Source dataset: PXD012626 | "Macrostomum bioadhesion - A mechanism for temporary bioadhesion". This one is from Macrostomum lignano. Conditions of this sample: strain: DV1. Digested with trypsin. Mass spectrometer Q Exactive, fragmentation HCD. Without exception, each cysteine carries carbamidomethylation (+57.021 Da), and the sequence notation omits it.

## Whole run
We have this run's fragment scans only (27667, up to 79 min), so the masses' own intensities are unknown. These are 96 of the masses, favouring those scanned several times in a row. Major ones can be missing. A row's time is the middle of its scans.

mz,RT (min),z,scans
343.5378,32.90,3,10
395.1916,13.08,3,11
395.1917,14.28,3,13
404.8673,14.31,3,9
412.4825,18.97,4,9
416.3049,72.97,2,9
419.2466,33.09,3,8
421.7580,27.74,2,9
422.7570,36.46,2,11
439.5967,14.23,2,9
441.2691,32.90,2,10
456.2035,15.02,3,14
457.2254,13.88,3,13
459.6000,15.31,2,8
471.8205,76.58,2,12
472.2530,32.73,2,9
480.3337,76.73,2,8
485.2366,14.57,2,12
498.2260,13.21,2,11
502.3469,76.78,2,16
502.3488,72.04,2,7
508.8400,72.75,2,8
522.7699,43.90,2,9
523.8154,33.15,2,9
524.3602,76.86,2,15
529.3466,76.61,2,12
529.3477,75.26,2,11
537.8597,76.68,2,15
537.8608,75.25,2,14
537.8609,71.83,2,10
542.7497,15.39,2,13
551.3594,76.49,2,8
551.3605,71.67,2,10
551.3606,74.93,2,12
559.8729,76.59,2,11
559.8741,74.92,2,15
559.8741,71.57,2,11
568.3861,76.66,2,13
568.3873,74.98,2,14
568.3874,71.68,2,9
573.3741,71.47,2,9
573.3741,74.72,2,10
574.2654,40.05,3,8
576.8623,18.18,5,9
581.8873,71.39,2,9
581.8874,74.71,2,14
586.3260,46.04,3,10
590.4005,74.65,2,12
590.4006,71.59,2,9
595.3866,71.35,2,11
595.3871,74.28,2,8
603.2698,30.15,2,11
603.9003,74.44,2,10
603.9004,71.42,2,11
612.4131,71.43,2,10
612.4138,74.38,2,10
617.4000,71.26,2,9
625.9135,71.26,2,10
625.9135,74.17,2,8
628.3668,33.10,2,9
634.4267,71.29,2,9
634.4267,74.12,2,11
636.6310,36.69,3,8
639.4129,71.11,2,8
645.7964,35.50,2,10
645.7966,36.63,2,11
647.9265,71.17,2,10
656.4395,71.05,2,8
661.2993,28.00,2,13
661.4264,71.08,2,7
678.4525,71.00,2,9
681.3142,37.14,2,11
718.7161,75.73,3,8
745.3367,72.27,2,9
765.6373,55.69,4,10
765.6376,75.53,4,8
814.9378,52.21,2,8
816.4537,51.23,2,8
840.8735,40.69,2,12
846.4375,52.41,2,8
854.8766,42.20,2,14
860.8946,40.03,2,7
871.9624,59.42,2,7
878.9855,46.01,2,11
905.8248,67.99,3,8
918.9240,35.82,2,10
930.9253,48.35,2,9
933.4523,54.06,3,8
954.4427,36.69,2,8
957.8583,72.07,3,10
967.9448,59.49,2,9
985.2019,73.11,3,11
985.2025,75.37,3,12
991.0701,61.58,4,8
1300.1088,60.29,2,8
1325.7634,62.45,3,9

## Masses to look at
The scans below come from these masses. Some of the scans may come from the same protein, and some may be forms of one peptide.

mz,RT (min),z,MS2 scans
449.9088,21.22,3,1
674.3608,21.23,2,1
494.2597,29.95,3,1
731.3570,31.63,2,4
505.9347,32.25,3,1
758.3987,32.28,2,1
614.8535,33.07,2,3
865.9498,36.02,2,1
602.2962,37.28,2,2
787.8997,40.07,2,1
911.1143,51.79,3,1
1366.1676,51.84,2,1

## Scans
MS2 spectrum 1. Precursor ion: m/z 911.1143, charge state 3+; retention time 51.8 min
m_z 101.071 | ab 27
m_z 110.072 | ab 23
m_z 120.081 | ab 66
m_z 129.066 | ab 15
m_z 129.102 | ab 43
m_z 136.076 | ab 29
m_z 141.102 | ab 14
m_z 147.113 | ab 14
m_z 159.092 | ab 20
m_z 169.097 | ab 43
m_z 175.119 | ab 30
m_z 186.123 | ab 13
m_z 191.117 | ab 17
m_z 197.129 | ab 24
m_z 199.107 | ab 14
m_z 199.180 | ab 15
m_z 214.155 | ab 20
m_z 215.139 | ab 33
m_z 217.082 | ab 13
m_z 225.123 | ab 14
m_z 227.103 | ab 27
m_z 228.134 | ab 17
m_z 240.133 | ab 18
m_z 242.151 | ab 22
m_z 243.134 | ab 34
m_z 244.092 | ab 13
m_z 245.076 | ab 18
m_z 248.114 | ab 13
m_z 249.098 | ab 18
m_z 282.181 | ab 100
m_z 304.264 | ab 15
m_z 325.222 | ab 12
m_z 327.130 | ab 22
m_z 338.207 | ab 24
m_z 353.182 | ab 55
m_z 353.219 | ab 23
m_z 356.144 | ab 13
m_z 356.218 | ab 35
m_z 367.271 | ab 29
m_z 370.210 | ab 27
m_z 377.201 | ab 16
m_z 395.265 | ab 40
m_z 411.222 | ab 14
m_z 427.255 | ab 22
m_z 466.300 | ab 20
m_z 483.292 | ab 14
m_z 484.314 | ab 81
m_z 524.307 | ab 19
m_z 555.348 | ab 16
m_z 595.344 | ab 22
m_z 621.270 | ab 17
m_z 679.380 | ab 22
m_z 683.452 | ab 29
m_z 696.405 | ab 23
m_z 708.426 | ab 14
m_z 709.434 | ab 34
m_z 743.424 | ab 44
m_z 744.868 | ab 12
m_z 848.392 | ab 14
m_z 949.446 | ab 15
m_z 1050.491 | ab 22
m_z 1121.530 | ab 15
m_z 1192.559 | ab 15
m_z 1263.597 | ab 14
Top hit: QLQINVDEAQDTLAAATTNLDETEK
Chance of being right: 0.99
Runners-up: none
From: Tropomyosin (BOX15_Mlig018936g2, A0A267H1L2)
Labelled peaks: 147.113 = y1 +K, 377.201 = y3 +TE, 621.270 = y5 +DE, 848.392 = y7 +NL, 949.446 = y8 +T, 1050.491 = y9 +T, 1121.530 = y10 +A, 1192.559 = y11 +A, 1263.597 = y12 +A, 242.151 = b2 +QL, 370.210 = b3 +Q, 483.292 = b4 +I, 696.405 = b6 +NV, 129.102 = y1-H2O, 225.123 = b2-NH3, 353.182 = b3-NH3, 679.380 = b6-NH3, 101.071 = a1, 214.155 = a2

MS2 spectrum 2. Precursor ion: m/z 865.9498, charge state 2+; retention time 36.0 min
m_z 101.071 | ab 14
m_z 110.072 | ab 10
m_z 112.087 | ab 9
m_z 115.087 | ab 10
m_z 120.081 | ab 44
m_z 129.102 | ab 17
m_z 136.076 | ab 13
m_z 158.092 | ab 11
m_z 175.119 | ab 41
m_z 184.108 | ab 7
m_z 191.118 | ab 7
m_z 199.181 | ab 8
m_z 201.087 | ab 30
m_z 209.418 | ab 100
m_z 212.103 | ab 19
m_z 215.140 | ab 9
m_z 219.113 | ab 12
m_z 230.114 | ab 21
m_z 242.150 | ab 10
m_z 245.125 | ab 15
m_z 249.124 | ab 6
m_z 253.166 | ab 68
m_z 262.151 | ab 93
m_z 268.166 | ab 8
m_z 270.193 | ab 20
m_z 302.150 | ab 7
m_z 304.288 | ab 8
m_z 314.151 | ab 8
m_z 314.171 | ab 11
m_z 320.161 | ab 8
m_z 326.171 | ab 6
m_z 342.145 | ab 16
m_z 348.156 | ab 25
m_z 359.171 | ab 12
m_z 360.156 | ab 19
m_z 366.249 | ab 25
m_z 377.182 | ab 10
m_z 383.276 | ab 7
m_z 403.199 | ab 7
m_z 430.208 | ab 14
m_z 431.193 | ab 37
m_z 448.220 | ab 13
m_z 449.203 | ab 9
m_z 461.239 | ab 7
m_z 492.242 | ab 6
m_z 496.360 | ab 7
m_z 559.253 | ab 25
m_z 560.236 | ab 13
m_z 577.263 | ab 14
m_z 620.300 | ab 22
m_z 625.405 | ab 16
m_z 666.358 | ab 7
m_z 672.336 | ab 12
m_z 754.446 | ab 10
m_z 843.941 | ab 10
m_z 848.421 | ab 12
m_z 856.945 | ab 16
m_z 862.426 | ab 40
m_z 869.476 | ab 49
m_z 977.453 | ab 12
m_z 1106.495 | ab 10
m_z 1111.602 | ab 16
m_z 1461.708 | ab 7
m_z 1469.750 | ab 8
Top hit: IRLLEEDLEQTESR
Chance of being right: 0.99
Runners-up: none
From: Tropomyosin (BOX15_Mlig018936g2, A0A267H1L2)
Labelled peaks: 175.119 = y1 +R, 262.151 = y2 +S, 492.242 = y4 +TE, 620.300 = y5 +Q, 862.426 = y7 +LE, 977.453 = y8 +D, 1106.495 = y9 +E, 1461.708 = y12 +LLE, 270.193 = b2 +IR, 383.276 = b3 +L, 496.360 = b4 +L, 625.405 = b5 +E, 754.446 = b6 +E, 869.476 = b7 +D, 1111.602 = b9 +LE, 1469.750 = b12 +QTE, 158.092 = y1-NH3, 245.125 = y2-NH3, 253.166 = b2-NH3, 366.249 = b3-NH3, 856.945 = prec-H2O++, 212.103 = int(QT-H2O), 230.114 = int(QT), 101.071 = Imm-Q, 112.087 = Imm-R-NH3

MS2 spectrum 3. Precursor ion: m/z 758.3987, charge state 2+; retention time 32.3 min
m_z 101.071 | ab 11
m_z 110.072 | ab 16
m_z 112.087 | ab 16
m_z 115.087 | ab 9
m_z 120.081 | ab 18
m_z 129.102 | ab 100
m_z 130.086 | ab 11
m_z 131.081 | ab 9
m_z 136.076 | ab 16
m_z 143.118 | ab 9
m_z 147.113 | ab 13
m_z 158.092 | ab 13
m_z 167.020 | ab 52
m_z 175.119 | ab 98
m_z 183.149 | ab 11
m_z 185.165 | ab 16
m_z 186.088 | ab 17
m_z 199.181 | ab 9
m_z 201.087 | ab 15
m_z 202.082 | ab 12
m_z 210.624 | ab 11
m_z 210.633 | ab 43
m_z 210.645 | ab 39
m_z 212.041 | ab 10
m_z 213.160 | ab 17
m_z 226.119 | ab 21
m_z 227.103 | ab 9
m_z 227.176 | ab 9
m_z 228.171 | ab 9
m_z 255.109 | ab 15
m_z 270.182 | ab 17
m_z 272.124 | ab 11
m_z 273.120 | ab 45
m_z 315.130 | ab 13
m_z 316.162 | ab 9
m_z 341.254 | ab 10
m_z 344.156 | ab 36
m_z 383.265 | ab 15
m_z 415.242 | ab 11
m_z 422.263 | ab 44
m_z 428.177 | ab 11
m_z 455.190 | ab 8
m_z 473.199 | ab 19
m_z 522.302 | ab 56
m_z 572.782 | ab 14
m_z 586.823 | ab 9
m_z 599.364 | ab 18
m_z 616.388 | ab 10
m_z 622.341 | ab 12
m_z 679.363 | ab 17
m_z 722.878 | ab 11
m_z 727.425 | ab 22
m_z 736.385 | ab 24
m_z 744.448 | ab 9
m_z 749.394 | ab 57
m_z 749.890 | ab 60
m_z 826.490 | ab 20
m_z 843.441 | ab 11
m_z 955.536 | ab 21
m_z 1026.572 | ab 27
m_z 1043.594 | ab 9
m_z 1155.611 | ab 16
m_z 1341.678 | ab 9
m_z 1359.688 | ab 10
Top hit: ASNAEAEVQALTRR
Chance of being right: 0.99
Runners-up: none
From: Tropomyosin (BOX15_Mlig018936g2, A0A267H1L2)
Labelled peaks: 175.119 = y1 +R, 616.388 = y5, 744.448 = y6 +Q, 422.263 = y7++ +V, 1043.594 = y9 +AE, 522.302 = y9++, 586.823 = y10++ +E, 622.341 = y11++ +A, 679.363 = y12++ +N, 722.878 = y13++ +S, 273.120 = b3 +ASN, 344.156 = b4 +A, 473.199 = b5 +E, 1341.678 = b13, 158.092 = y1-NH3, 415.242 = y3-NH3, 599.364 = y5-NH3, 727.425 = y6-NH3, 826.490 = y7-NH3, 955.536 = y8-NH3, 1026.572 = y9-NH3, 1155.611 = y10-NH3, 255.109 = b3-H2O, 455.190 = b5-H2O, 131.081 = a2, 316.162 = a4, 749.394 = prec-H2O++, 749.890 = prec-NH3++, 186.088 = int(NA), 201.087 = int(AE), 202.082 = int(SN), 272.124 = int(AEA), 315.130 = int(NAE), 101.071 = Imm-Q, 112.087 = Imm-R-NH3

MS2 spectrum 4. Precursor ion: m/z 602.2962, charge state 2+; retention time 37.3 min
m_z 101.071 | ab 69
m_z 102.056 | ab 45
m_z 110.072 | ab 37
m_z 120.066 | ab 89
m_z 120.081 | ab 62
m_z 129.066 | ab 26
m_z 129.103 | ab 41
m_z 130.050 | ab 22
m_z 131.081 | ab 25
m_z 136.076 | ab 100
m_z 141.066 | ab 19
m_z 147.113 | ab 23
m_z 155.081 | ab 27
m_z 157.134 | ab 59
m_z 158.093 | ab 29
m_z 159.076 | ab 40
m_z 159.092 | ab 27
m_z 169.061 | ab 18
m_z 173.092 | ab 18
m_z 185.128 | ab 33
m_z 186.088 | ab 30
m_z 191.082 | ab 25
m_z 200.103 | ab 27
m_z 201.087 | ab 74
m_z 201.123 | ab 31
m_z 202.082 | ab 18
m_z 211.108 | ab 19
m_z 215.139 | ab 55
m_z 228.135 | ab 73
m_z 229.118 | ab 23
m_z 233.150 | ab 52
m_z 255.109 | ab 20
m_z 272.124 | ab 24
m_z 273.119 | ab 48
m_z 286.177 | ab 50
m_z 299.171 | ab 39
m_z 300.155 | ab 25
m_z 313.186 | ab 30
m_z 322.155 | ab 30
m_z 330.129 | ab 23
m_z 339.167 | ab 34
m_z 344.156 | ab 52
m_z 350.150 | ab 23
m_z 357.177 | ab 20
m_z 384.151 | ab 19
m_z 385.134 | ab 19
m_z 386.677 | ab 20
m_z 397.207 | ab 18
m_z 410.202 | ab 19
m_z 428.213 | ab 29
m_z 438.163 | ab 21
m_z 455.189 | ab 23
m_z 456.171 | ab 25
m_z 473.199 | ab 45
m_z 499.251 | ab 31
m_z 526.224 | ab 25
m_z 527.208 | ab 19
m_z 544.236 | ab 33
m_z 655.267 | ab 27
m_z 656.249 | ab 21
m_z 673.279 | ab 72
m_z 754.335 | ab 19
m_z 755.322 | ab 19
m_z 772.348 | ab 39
Compared with scan 3, this peptide measures about 312.20 Da lighter. Recurring here: scan 3's b3, b4 and b5.
Top hit: ASNAEAEVQALT
Chance of being right: 0.99
Runners-up: none
From: Tropomyosin (BOX15_Mlig018936g2, A0A267H1L2)
Labelled peaks: 120.066 = y1 +T, 233.150 = y2 +L, 159.076 = b2 +AS, 273.119 = b3 +N, 344.156 = b4 +A, 473.199 = b5 +E, 544.236 = b6 +A, 673.279 = b7 +E, 772.348 = b8 +V, 102.056 = y1-H2O, 215.139 = y2-H2O, 286.177 = y3-H2O, 141.066 = b2-H2O, 255.109 = b3-H2O, 455.189 = b5-H2O, 456.171 = b5-NH3, 526.224 = b6-H2O, 527.208 = b6-NH3, 655.267 = b7-H2O, 656.249 = b7-NH3, 754.335 = b8-H2O, 755.322 = b8-NH3, 131.081 = a2, 272.124 = int(AEA), 299.171 = int(VQA), 300.155 = int(AEV), 313.186 = int(QAL), 330.129 = int(EAE), 339.167 = int(EVQ-H2O), 357.177 = int(EVQ), 428.213 = int(AEVQ), 101.071 = Imm-Q

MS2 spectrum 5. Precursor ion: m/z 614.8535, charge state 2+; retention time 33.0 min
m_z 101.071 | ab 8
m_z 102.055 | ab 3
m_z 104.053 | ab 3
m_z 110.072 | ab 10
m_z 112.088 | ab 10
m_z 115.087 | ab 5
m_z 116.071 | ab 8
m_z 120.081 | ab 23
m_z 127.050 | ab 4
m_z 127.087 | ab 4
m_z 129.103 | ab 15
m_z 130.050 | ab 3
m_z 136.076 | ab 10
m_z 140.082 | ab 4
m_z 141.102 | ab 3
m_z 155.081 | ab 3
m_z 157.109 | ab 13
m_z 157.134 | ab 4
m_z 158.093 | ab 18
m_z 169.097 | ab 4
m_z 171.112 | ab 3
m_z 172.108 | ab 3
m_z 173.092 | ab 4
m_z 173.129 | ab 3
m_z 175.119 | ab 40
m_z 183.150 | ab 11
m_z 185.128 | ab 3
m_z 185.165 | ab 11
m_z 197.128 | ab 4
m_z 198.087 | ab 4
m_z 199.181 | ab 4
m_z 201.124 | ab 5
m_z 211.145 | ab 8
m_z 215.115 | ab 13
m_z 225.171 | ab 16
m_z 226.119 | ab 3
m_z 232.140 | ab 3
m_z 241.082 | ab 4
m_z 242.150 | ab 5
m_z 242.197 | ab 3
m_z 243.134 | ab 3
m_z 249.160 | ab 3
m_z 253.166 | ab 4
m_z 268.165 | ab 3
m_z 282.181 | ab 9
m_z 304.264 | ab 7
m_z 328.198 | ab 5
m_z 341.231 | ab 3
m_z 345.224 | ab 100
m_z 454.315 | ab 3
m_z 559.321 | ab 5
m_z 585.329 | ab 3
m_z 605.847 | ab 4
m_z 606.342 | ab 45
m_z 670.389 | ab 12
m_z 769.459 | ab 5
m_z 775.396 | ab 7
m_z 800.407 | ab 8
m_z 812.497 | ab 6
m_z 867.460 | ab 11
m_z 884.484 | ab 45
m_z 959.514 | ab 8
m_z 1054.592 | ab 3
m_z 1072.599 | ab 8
Top hit: RLAISEVDLGR
Chance of being right: 0.99
Runners-up: none
From: Tropomyosin (BOX15_Mlig018936g2, A0A267H1L2)
Labelled peaks: 175.119 = y1 +R, 232.140 = y2 +G, 345.224 = y3 +L, 559.321 = y5 +VD, 775.396 = y7 +SE, 959.514 = y9 +AI, 1072.599 = y10 +L, 341.231 = b3 +RLA, 454.315 = b4 +I, 670.389 = b6 +SE, 769.459 = b7 +V, 884.484 = b8 +D, 1054.592 = b10 +LG, 157.109 = y1-H2O, 158.093 = y1-NH3, 215.115 = y2-NH3, 328.198 = y3-NH3, 253.166 = b2-NH3, 867.460 = b8-NH3, 242.197 = a2, 605.847 = prec-H2O++, 606.342 = prec-NH3++, 157.134 = int(LA-CO), 171.112 = int(LG), 173.129 = int(IS-CO), 185.128 = int(LA), 201.124 = int(IS), 102.055 = Imm-E, 112.088 = Imm-R-NH3

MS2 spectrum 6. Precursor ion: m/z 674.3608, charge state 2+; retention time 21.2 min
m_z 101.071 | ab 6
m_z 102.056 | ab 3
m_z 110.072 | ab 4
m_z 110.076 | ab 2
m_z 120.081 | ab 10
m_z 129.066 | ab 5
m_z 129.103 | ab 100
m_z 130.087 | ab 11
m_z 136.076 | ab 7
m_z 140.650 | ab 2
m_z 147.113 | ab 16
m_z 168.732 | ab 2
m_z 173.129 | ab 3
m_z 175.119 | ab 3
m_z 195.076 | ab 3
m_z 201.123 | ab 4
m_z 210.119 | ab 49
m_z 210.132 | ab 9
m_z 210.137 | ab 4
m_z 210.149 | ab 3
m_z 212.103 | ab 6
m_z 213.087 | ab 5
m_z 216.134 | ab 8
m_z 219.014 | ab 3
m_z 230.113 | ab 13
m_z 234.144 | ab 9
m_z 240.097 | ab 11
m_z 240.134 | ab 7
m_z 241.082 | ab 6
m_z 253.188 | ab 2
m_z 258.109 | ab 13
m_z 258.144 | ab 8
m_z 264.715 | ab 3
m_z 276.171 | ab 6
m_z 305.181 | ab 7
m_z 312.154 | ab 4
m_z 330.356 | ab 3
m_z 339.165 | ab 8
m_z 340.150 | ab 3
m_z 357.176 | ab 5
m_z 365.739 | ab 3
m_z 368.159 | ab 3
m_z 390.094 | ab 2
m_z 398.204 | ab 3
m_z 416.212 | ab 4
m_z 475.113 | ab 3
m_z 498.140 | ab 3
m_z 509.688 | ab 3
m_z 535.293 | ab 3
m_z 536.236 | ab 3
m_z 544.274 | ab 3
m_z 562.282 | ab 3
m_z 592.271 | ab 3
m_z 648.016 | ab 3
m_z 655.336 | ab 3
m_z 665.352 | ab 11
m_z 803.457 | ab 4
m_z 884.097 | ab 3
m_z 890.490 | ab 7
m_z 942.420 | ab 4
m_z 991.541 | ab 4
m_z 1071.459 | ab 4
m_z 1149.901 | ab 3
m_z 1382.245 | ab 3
Top hit: QEVTSKLEQASK
Chance of being right: 0.99
Runners-up: none
From: Tropomyosin (BOX15_Mlig018936g2, A0A267H1L2)
Labelled peaks: 147.113 = y1 +K, 234.144 = y2 +S, 305.181 = y3 +A, 562.282 = y5 +EQ, 803.457 = y7 +KL, 890.490 = y8 +S, 991.541 = y9 +T, 258.109 = b2 +QE, 357.176 = b3 +V, 129.103 = y1-H2O, 130.087 = y1-NH3, 216.134 = y2-H2O, 416.212 = y4-NH3, 544.274 = y5-H2O, 240.097 = b2-H2O, 241.082 = b2-NH3, 339.165 = b3-H2O, 340.150 = b3-NH3, 655.336 = b6-H2O, 101.071 = a1, 230.113 = a2, 665.352 = prec-H2O++, 102.056 = Imm-E

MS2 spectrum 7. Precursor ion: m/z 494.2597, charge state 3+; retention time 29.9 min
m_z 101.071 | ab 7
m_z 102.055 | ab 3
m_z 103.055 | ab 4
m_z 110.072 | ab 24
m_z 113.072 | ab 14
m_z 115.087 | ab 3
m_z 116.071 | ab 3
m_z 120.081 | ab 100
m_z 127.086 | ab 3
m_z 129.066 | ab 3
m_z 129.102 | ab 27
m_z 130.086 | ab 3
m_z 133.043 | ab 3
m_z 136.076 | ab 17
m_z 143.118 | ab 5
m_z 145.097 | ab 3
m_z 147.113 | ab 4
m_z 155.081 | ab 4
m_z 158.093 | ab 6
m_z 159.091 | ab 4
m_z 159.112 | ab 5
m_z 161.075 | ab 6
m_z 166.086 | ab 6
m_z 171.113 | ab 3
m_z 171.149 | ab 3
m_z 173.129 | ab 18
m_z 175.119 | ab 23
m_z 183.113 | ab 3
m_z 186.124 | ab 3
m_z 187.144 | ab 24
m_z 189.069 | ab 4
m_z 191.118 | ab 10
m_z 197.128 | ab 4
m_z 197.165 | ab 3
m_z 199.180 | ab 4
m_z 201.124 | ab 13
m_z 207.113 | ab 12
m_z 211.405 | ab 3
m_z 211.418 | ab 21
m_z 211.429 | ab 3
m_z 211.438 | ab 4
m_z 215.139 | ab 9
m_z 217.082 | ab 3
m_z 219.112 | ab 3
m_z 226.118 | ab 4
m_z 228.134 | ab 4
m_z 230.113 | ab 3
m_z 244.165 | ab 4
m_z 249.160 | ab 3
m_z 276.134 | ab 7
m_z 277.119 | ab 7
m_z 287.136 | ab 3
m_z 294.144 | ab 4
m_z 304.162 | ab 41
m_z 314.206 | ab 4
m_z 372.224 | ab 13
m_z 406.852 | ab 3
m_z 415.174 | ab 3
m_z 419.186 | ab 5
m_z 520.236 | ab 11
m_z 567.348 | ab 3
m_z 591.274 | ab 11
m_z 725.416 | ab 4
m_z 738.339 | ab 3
Top hit: KLLETASFATDER
Chance of being right: 0.99
Runners-up: none
From: Tropomyosin (BOX15_Mlig018936g2, A0A267H1L2)
Labelled peaks: 175.119 = y1 +R, 304.162 = y2 +E, 419.186 = y3 +D, 520.236 = y4 +T, 591.274 = y5 +A, 738.339 = y6 +F, 158.093 = y1-NH3, 287.136 = y2-NH3, 567.348 = b5-H2O, 725.416 = b7-H2O, 102.055 = Imm-E, 120.081 = Imm-F

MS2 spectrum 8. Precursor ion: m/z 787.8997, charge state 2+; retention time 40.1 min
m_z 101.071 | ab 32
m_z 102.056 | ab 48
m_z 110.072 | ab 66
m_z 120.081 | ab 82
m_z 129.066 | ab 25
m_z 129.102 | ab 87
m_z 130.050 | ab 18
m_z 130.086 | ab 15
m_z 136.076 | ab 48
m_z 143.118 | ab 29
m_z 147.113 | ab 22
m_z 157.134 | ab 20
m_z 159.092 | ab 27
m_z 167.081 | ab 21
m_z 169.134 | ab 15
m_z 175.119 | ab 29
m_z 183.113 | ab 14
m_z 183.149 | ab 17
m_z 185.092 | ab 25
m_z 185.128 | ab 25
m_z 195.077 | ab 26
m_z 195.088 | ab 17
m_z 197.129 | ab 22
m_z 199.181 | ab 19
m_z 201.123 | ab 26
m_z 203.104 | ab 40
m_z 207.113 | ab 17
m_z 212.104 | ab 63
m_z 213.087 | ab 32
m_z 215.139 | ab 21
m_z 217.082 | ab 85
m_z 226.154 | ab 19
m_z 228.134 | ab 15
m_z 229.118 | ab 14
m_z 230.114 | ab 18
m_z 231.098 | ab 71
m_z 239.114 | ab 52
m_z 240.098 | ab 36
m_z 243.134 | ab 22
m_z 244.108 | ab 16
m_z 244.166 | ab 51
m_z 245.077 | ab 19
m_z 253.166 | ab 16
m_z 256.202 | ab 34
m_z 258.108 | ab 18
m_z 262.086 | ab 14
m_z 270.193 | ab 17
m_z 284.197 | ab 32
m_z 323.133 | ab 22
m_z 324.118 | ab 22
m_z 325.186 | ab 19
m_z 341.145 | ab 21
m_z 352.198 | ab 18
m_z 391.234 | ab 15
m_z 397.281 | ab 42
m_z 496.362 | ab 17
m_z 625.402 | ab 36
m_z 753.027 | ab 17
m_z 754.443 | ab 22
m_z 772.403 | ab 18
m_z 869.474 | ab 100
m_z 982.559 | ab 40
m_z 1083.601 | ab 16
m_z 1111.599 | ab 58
Compared with scan 2, this peptide measures about 156.10 Da lighter. Shared peaks include scan 2's b2, b4, b5, b6, b7 and b9.
Top hit: IRLLEEDLEQTES
Chance of being right: 0.99
Runners-up: none
From: Tropomyosin (BOX15_Mlig018936g2, A0A267H1L2)
Labelled peaks: 270.193 = b2 +IR, 496.362 = b4 +LL, 625.402 = b5 +E, 754.443 = b6 +E, 869.474 = b7 +D, 982.559 = b8 +L, 1111.599 = b9 +E, 217.082 = y2-H2O, 253.166 = b2-NH3, 1083.601 = a9, 101.071 = Imm-Q, 102.056 = Imm-E

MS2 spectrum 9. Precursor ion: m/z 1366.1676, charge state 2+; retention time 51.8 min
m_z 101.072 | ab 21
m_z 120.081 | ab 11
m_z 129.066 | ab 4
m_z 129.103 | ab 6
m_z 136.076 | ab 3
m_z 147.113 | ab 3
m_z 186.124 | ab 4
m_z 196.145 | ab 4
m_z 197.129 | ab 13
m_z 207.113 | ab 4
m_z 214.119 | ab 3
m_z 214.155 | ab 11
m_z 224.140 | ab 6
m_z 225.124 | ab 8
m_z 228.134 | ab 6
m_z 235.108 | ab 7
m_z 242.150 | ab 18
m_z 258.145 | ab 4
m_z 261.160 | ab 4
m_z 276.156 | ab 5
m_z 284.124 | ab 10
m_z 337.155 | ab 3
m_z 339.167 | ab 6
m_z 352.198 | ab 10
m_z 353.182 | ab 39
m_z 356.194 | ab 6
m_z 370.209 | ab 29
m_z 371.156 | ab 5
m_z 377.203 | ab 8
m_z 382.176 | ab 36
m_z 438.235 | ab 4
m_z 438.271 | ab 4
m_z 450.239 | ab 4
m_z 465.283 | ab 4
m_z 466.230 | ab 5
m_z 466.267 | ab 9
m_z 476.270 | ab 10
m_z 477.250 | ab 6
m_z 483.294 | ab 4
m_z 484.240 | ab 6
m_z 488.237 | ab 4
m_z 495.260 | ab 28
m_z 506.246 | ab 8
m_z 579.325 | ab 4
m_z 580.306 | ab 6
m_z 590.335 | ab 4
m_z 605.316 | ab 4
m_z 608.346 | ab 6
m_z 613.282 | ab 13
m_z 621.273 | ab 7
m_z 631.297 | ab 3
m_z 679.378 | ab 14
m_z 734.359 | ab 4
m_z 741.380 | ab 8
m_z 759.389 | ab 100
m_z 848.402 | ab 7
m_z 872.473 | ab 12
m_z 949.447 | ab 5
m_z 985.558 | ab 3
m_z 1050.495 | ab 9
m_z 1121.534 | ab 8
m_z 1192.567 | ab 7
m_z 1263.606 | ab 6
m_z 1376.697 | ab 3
Same neutral mass as scan 1, in a different charge state and at about the same time. The peaks in common include scan 1's y3, y5, y7, y8, y9, y10, y11 and y12.
Top hit: QLQINVDEAQDTLAAATTNLDETEK
Chance of being right: 0.99
Runners-up: none
From: Tropomyosin (BOX15_Mlig018936g2, A0A267H1L2)
Labelled peaks: 147.113 = y1 +K, 276.156 = y2 +E, 377.203 = y3 +T, 506.246 = y4 +E, 621.273 = y5 +D, 734.359 = y6 +L, 848.402 = y7 +N, 949.447 = y8 +T, 1050.495 = y9 +T, 1121.534 = y10 +A, 1192.567 = y11 +A, 1263.606 = y12 +A, 1376.697 = y13 +L, 242.150 = b2 +QL, 370.209 = b3 +Q, 483.294 = b4 +I, 129.103 = y1-H2O, 258.145 = y2-H2O, 488.237 = y4-H2O, 224.140 = b2-H2O, 225.124 = b2-NH3, 352.198 = b3-H2O, 353.182 = b3-NH3, 465.283 = b4-H2O, 466.267 = b4-NH3, 579.325 = b5-H2O, 580.306 = b5-NH3, 679.378 = b6-NH3, 101.072 = a1, 214.155 = a2, 186.124 = int(NV-CO), 214.119 = int(NV), 228.134 = int(IN), 356.194 = int(QIN)

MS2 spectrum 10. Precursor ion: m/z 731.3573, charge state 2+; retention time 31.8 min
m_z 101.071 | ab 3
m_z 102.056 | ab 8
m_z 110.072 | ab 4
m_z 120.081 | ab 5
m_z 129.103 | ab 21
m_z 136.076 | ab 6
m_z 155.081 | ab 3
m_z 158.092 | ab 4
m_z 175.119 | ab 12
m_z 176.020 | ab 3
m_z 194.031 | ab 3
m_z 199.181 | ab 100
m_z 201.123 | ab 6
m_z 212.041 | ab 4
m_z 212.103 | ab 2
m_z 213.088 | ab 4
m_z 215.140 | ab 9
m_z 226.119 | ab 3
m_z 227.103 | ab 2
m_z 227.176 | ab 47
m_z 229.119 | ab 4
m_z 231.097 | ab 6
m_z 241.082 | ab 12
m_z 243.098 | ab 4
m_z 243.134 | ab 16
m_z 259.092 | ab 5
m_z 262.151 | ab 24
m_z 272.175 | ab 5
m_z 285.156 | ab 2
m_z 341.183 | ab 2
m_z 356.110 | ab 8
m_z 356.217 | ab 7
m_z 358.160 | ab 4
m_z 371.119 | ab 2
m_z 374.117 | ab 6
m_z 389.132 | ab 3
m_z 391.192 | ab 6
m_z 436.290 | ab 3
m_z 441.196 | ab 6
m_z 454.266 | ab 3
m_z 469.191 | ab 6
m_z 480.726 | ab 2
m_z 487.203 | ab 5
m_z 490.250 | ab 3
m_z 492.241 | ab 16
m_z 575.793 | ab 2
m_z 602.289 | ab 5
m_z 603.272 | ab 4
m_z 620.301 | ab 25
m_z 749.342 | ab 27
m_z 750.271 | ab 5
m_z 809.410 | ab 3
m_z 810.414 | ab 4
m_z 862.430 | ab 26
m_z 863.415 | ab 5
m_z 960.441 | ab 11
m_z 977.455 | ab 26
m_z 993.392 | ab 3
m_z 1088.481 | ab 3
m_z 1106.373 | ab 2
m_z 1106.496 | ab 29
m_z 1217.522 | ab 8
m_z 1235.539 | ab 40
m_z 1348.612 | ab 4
Compared with scan 2, this peptide measures about 269.18 Da lighter. Recurring here: scan 2's y1, y2, y4, y5, y7, y8 and y9. Shifted by that mass: scan 2's b4 to 227.176 (b2 here), b5 to 356.217 (b3 here).
Top hit: LLEEDLEQTESR
Chance of being right: 0.99
Runners-up: none
From: Tropomyosin (BOX15_Mlig018936g2, A0A267H1L2)
Labelled peaks: 175.119 = y1 +R, 262.151 = y2 +S, 391.192 = y3 +E, 492.241 = y4 +T, 620.301 = y5 +Q, 749.342 = y6 +E, 862.430 = y7 +L, 977.455 = y8 +D, 1106.496 = y9 +E, 1235.539 = y10 +E, 1348.612 = y11 +L, 227.176 = b2 +LL, 356.217 = b3 +E, 158.092 = y1-NH3, 602.289 = y5-H2O, 603.272 = y5-NH3, 1088.481 = y9-H2O, 1217.522 = y10-H2O, 199.181 = a2, 201.123 = int(DL-CO), 213.088 = int(TE-H2O), 215.140 = int(LE-CO), 229.119 = int(DL), 231.097 = int(TE), 241.082 = int(EE-H2O), 243.134 = int(LE), 259.092 = int(EE), 356.110 = int(EED-H2O), 358.160 = int(EDL), 374.117 = int(EED), 487.203 = int(LEED), 101.071 = Imm-Q, 102.056 = Imm-E

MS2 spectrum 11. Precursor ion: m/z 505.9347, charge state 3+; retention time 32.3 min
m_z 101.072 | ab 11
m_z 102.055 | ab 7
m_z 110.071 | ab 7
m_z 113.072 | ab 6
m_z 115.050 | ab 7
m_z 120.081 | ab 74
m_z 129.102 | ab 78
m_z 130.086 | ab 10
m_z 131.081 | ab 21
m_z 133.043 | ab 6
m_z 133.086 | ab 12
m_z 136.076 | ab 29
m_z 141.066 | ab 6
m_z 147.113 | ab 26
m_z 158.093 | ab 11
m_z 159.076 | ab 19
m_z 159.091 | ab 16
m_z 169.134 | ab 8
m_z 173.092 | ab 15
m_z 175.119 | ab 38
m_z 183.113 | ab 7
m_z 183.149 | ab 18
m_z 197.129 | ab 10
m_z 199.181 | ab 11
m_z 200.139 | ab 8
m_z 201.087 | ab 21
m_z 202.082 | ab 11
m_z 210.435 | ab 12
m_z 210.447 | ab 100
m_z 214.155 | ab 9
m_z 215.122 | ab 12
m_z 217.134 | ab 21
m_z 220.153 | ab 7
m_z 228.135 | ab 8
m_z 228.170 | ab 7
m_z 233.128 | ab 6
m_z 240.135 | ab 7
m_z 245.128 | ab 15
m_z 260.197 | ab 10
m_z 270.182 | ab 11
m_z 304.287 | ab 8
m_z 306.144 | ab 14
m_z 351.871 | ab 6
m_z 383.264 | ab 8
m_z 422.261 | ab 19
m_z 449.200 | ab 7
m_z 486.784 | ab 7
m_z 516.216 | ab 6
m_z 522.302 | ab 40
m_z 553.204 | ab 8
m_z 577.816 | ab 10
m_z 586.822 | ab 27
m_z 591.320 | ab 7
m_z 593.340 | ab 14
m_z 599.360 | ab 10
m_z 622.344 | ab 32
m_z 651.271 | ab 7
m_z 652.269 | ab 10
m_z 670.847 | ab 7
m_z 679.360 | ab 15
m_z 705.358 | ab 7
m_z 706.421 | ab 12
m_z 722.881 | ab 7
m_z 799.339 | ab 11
The same neutral mass as scan 3, in a different charge state and at about the same time. Shared peaks include scan 3's y1, y7++, y9++, y10++, y11++, y12++ and y13++.
Top hit: ASNAEAEVQALTRR
Chance of being right: 0.99
Runners-up: none
From: Tropomyosin (BOX15_Mlig018936g2, A0A267H1L2)
Labelled peaks: 175.119 = y1 +R, 422.261 = y7++, 486.784 = y8++ +E, 522.302 = y9++ +A, 586.822 = y10++ +E, 622.344 = y11++ +A, 679.360 = y12++ +N, 722.881 = y13++ +S, 159.076 = b2 +AS, 158.093 = y1-NH3, 599.360 = y5-NH3, 577.816 = y10-H2O++, 670.847 = y12-NH3++, 141.066 = b2-H2O, 131.081 = a2, 101.072 = Imm-Q, 102.055 = Imm-E

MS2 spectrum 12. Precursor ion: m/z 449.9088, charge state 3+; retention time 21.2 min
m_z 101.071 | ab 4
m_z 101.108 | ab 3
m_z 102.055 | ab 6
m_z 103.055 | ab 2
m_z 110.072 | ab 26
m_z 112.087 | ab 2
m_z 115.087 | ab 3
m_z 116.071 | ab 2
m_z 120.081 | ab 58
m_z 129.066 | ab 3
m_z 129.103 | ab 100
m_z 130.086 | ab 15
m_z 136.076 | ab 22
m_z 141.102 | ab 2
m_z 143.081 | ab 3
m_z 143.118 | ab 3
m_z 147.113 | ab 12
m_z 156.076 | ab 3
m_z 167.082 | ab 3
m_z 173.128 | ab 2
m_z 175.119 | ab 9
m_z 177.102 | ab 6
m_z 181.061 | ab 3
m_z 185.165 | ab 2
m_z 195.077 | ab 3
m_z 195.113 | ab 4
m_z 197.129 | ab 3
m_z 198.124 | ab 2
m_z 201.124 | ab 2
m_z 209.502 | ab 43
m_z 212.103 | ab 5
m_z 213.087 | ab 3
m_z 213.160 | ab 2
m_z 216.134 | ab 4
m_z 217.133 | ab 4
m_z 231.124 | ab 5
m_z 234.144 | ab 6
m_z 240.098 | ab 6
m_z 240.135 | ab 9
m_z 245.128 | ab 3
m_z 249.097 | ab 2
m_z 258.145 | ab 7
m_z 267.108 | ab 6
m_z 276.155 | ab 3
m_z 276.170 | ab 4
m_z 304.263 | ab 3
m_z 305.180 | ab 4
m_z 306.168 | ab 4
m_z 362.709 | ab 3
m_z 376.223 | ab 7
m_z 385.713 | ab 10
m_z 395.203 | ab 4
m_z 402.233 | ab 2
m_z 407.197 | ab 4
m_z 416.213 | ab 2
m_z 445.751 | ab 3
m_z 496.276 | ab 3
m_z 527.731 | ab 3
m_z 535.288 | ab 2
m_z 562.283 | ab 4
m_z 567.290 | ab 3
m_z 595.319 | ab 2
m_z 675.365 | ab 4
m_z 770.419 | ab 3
Same neutral mass as scan 6, at another charge and at about the same time. Recurring here: that scan's y1, y2, y3 and y5.
Top hit: QEVTSKLEQASK
Chance of being right: 0.90
Runners-up: none
From: Tropomyosin (BOX15_Mlig018936g2, A0A267H1L2)
Labelled peaks: 147.113 = y1 +K, 234.144 = y2 +S, 305.180 = y3 +A, 562.283 = y5 +EQ, 675.365 = y6 +L, 402.233 = y7++ +K, 445.751 = y8++ +S, 496.276 = y9++ +T, 129.103 = y1-H2O, 130.086 = y1-NH3, 216.134 = y2-H2O, 416.213 = y4-NH3, 240.098 = b2-H2O, 101.071 = a1, 101.108 = Imm-K, 102.055 = Imm-E

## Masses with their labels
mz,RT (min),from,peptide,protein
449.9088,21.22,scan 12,QEVTSKLEQASK,Tropomyosin (A0A267H1L2)
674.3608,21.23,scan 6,QEVTSKLEQASK,Tropomyosin (A0A267H1L2)
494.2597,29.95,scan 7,KLLETASFATDER,Tropomyosin (A0A267H1L2)
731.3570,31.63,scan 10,LLEEDLEQTESR,Tropomyosin (A0A267H1L2)
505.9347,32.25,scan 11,ASNAEAEVQALTRR,Tropomyosin (A0A267H1L2)
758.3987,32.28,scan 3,ASNAEAEVQALTRR,Tropomyosin (A0A267H1L2)
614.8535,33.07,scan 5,RLAISEVDLGR,Tropomyosin (A0A267H1L2)
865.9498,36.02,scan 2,IRLLEEDLEQTESR,Tropomyosin (A0A267H1L2)
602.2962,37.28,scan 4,ASNAEAEVQALT,Tropomyosin (A0A267H1L2)
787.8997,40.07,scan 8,IRLLEEDLEQTES,Tropomyosin (A0A267H1L2)
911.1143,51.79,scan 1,QLQINVDEAQDTLAAATTNLDETEK,Tropomyosin (A0A267H1L2)
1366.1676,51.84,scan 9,QLQINVDEAQDTLAAATTNLDETEK,Tropomyosin (A0A267H1L2)

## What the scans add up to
- Scans 1, 2, 3, 4, 5, 6, 7, 8, 9, 10, 11 and 12: 9 peptides of Tropomyosin (BOX15_Mlig018936g2, A0A267H1L2). These scans cover residues 108-132, 134-161, 163-174, 184-196 and 224-234 of its 340 residues.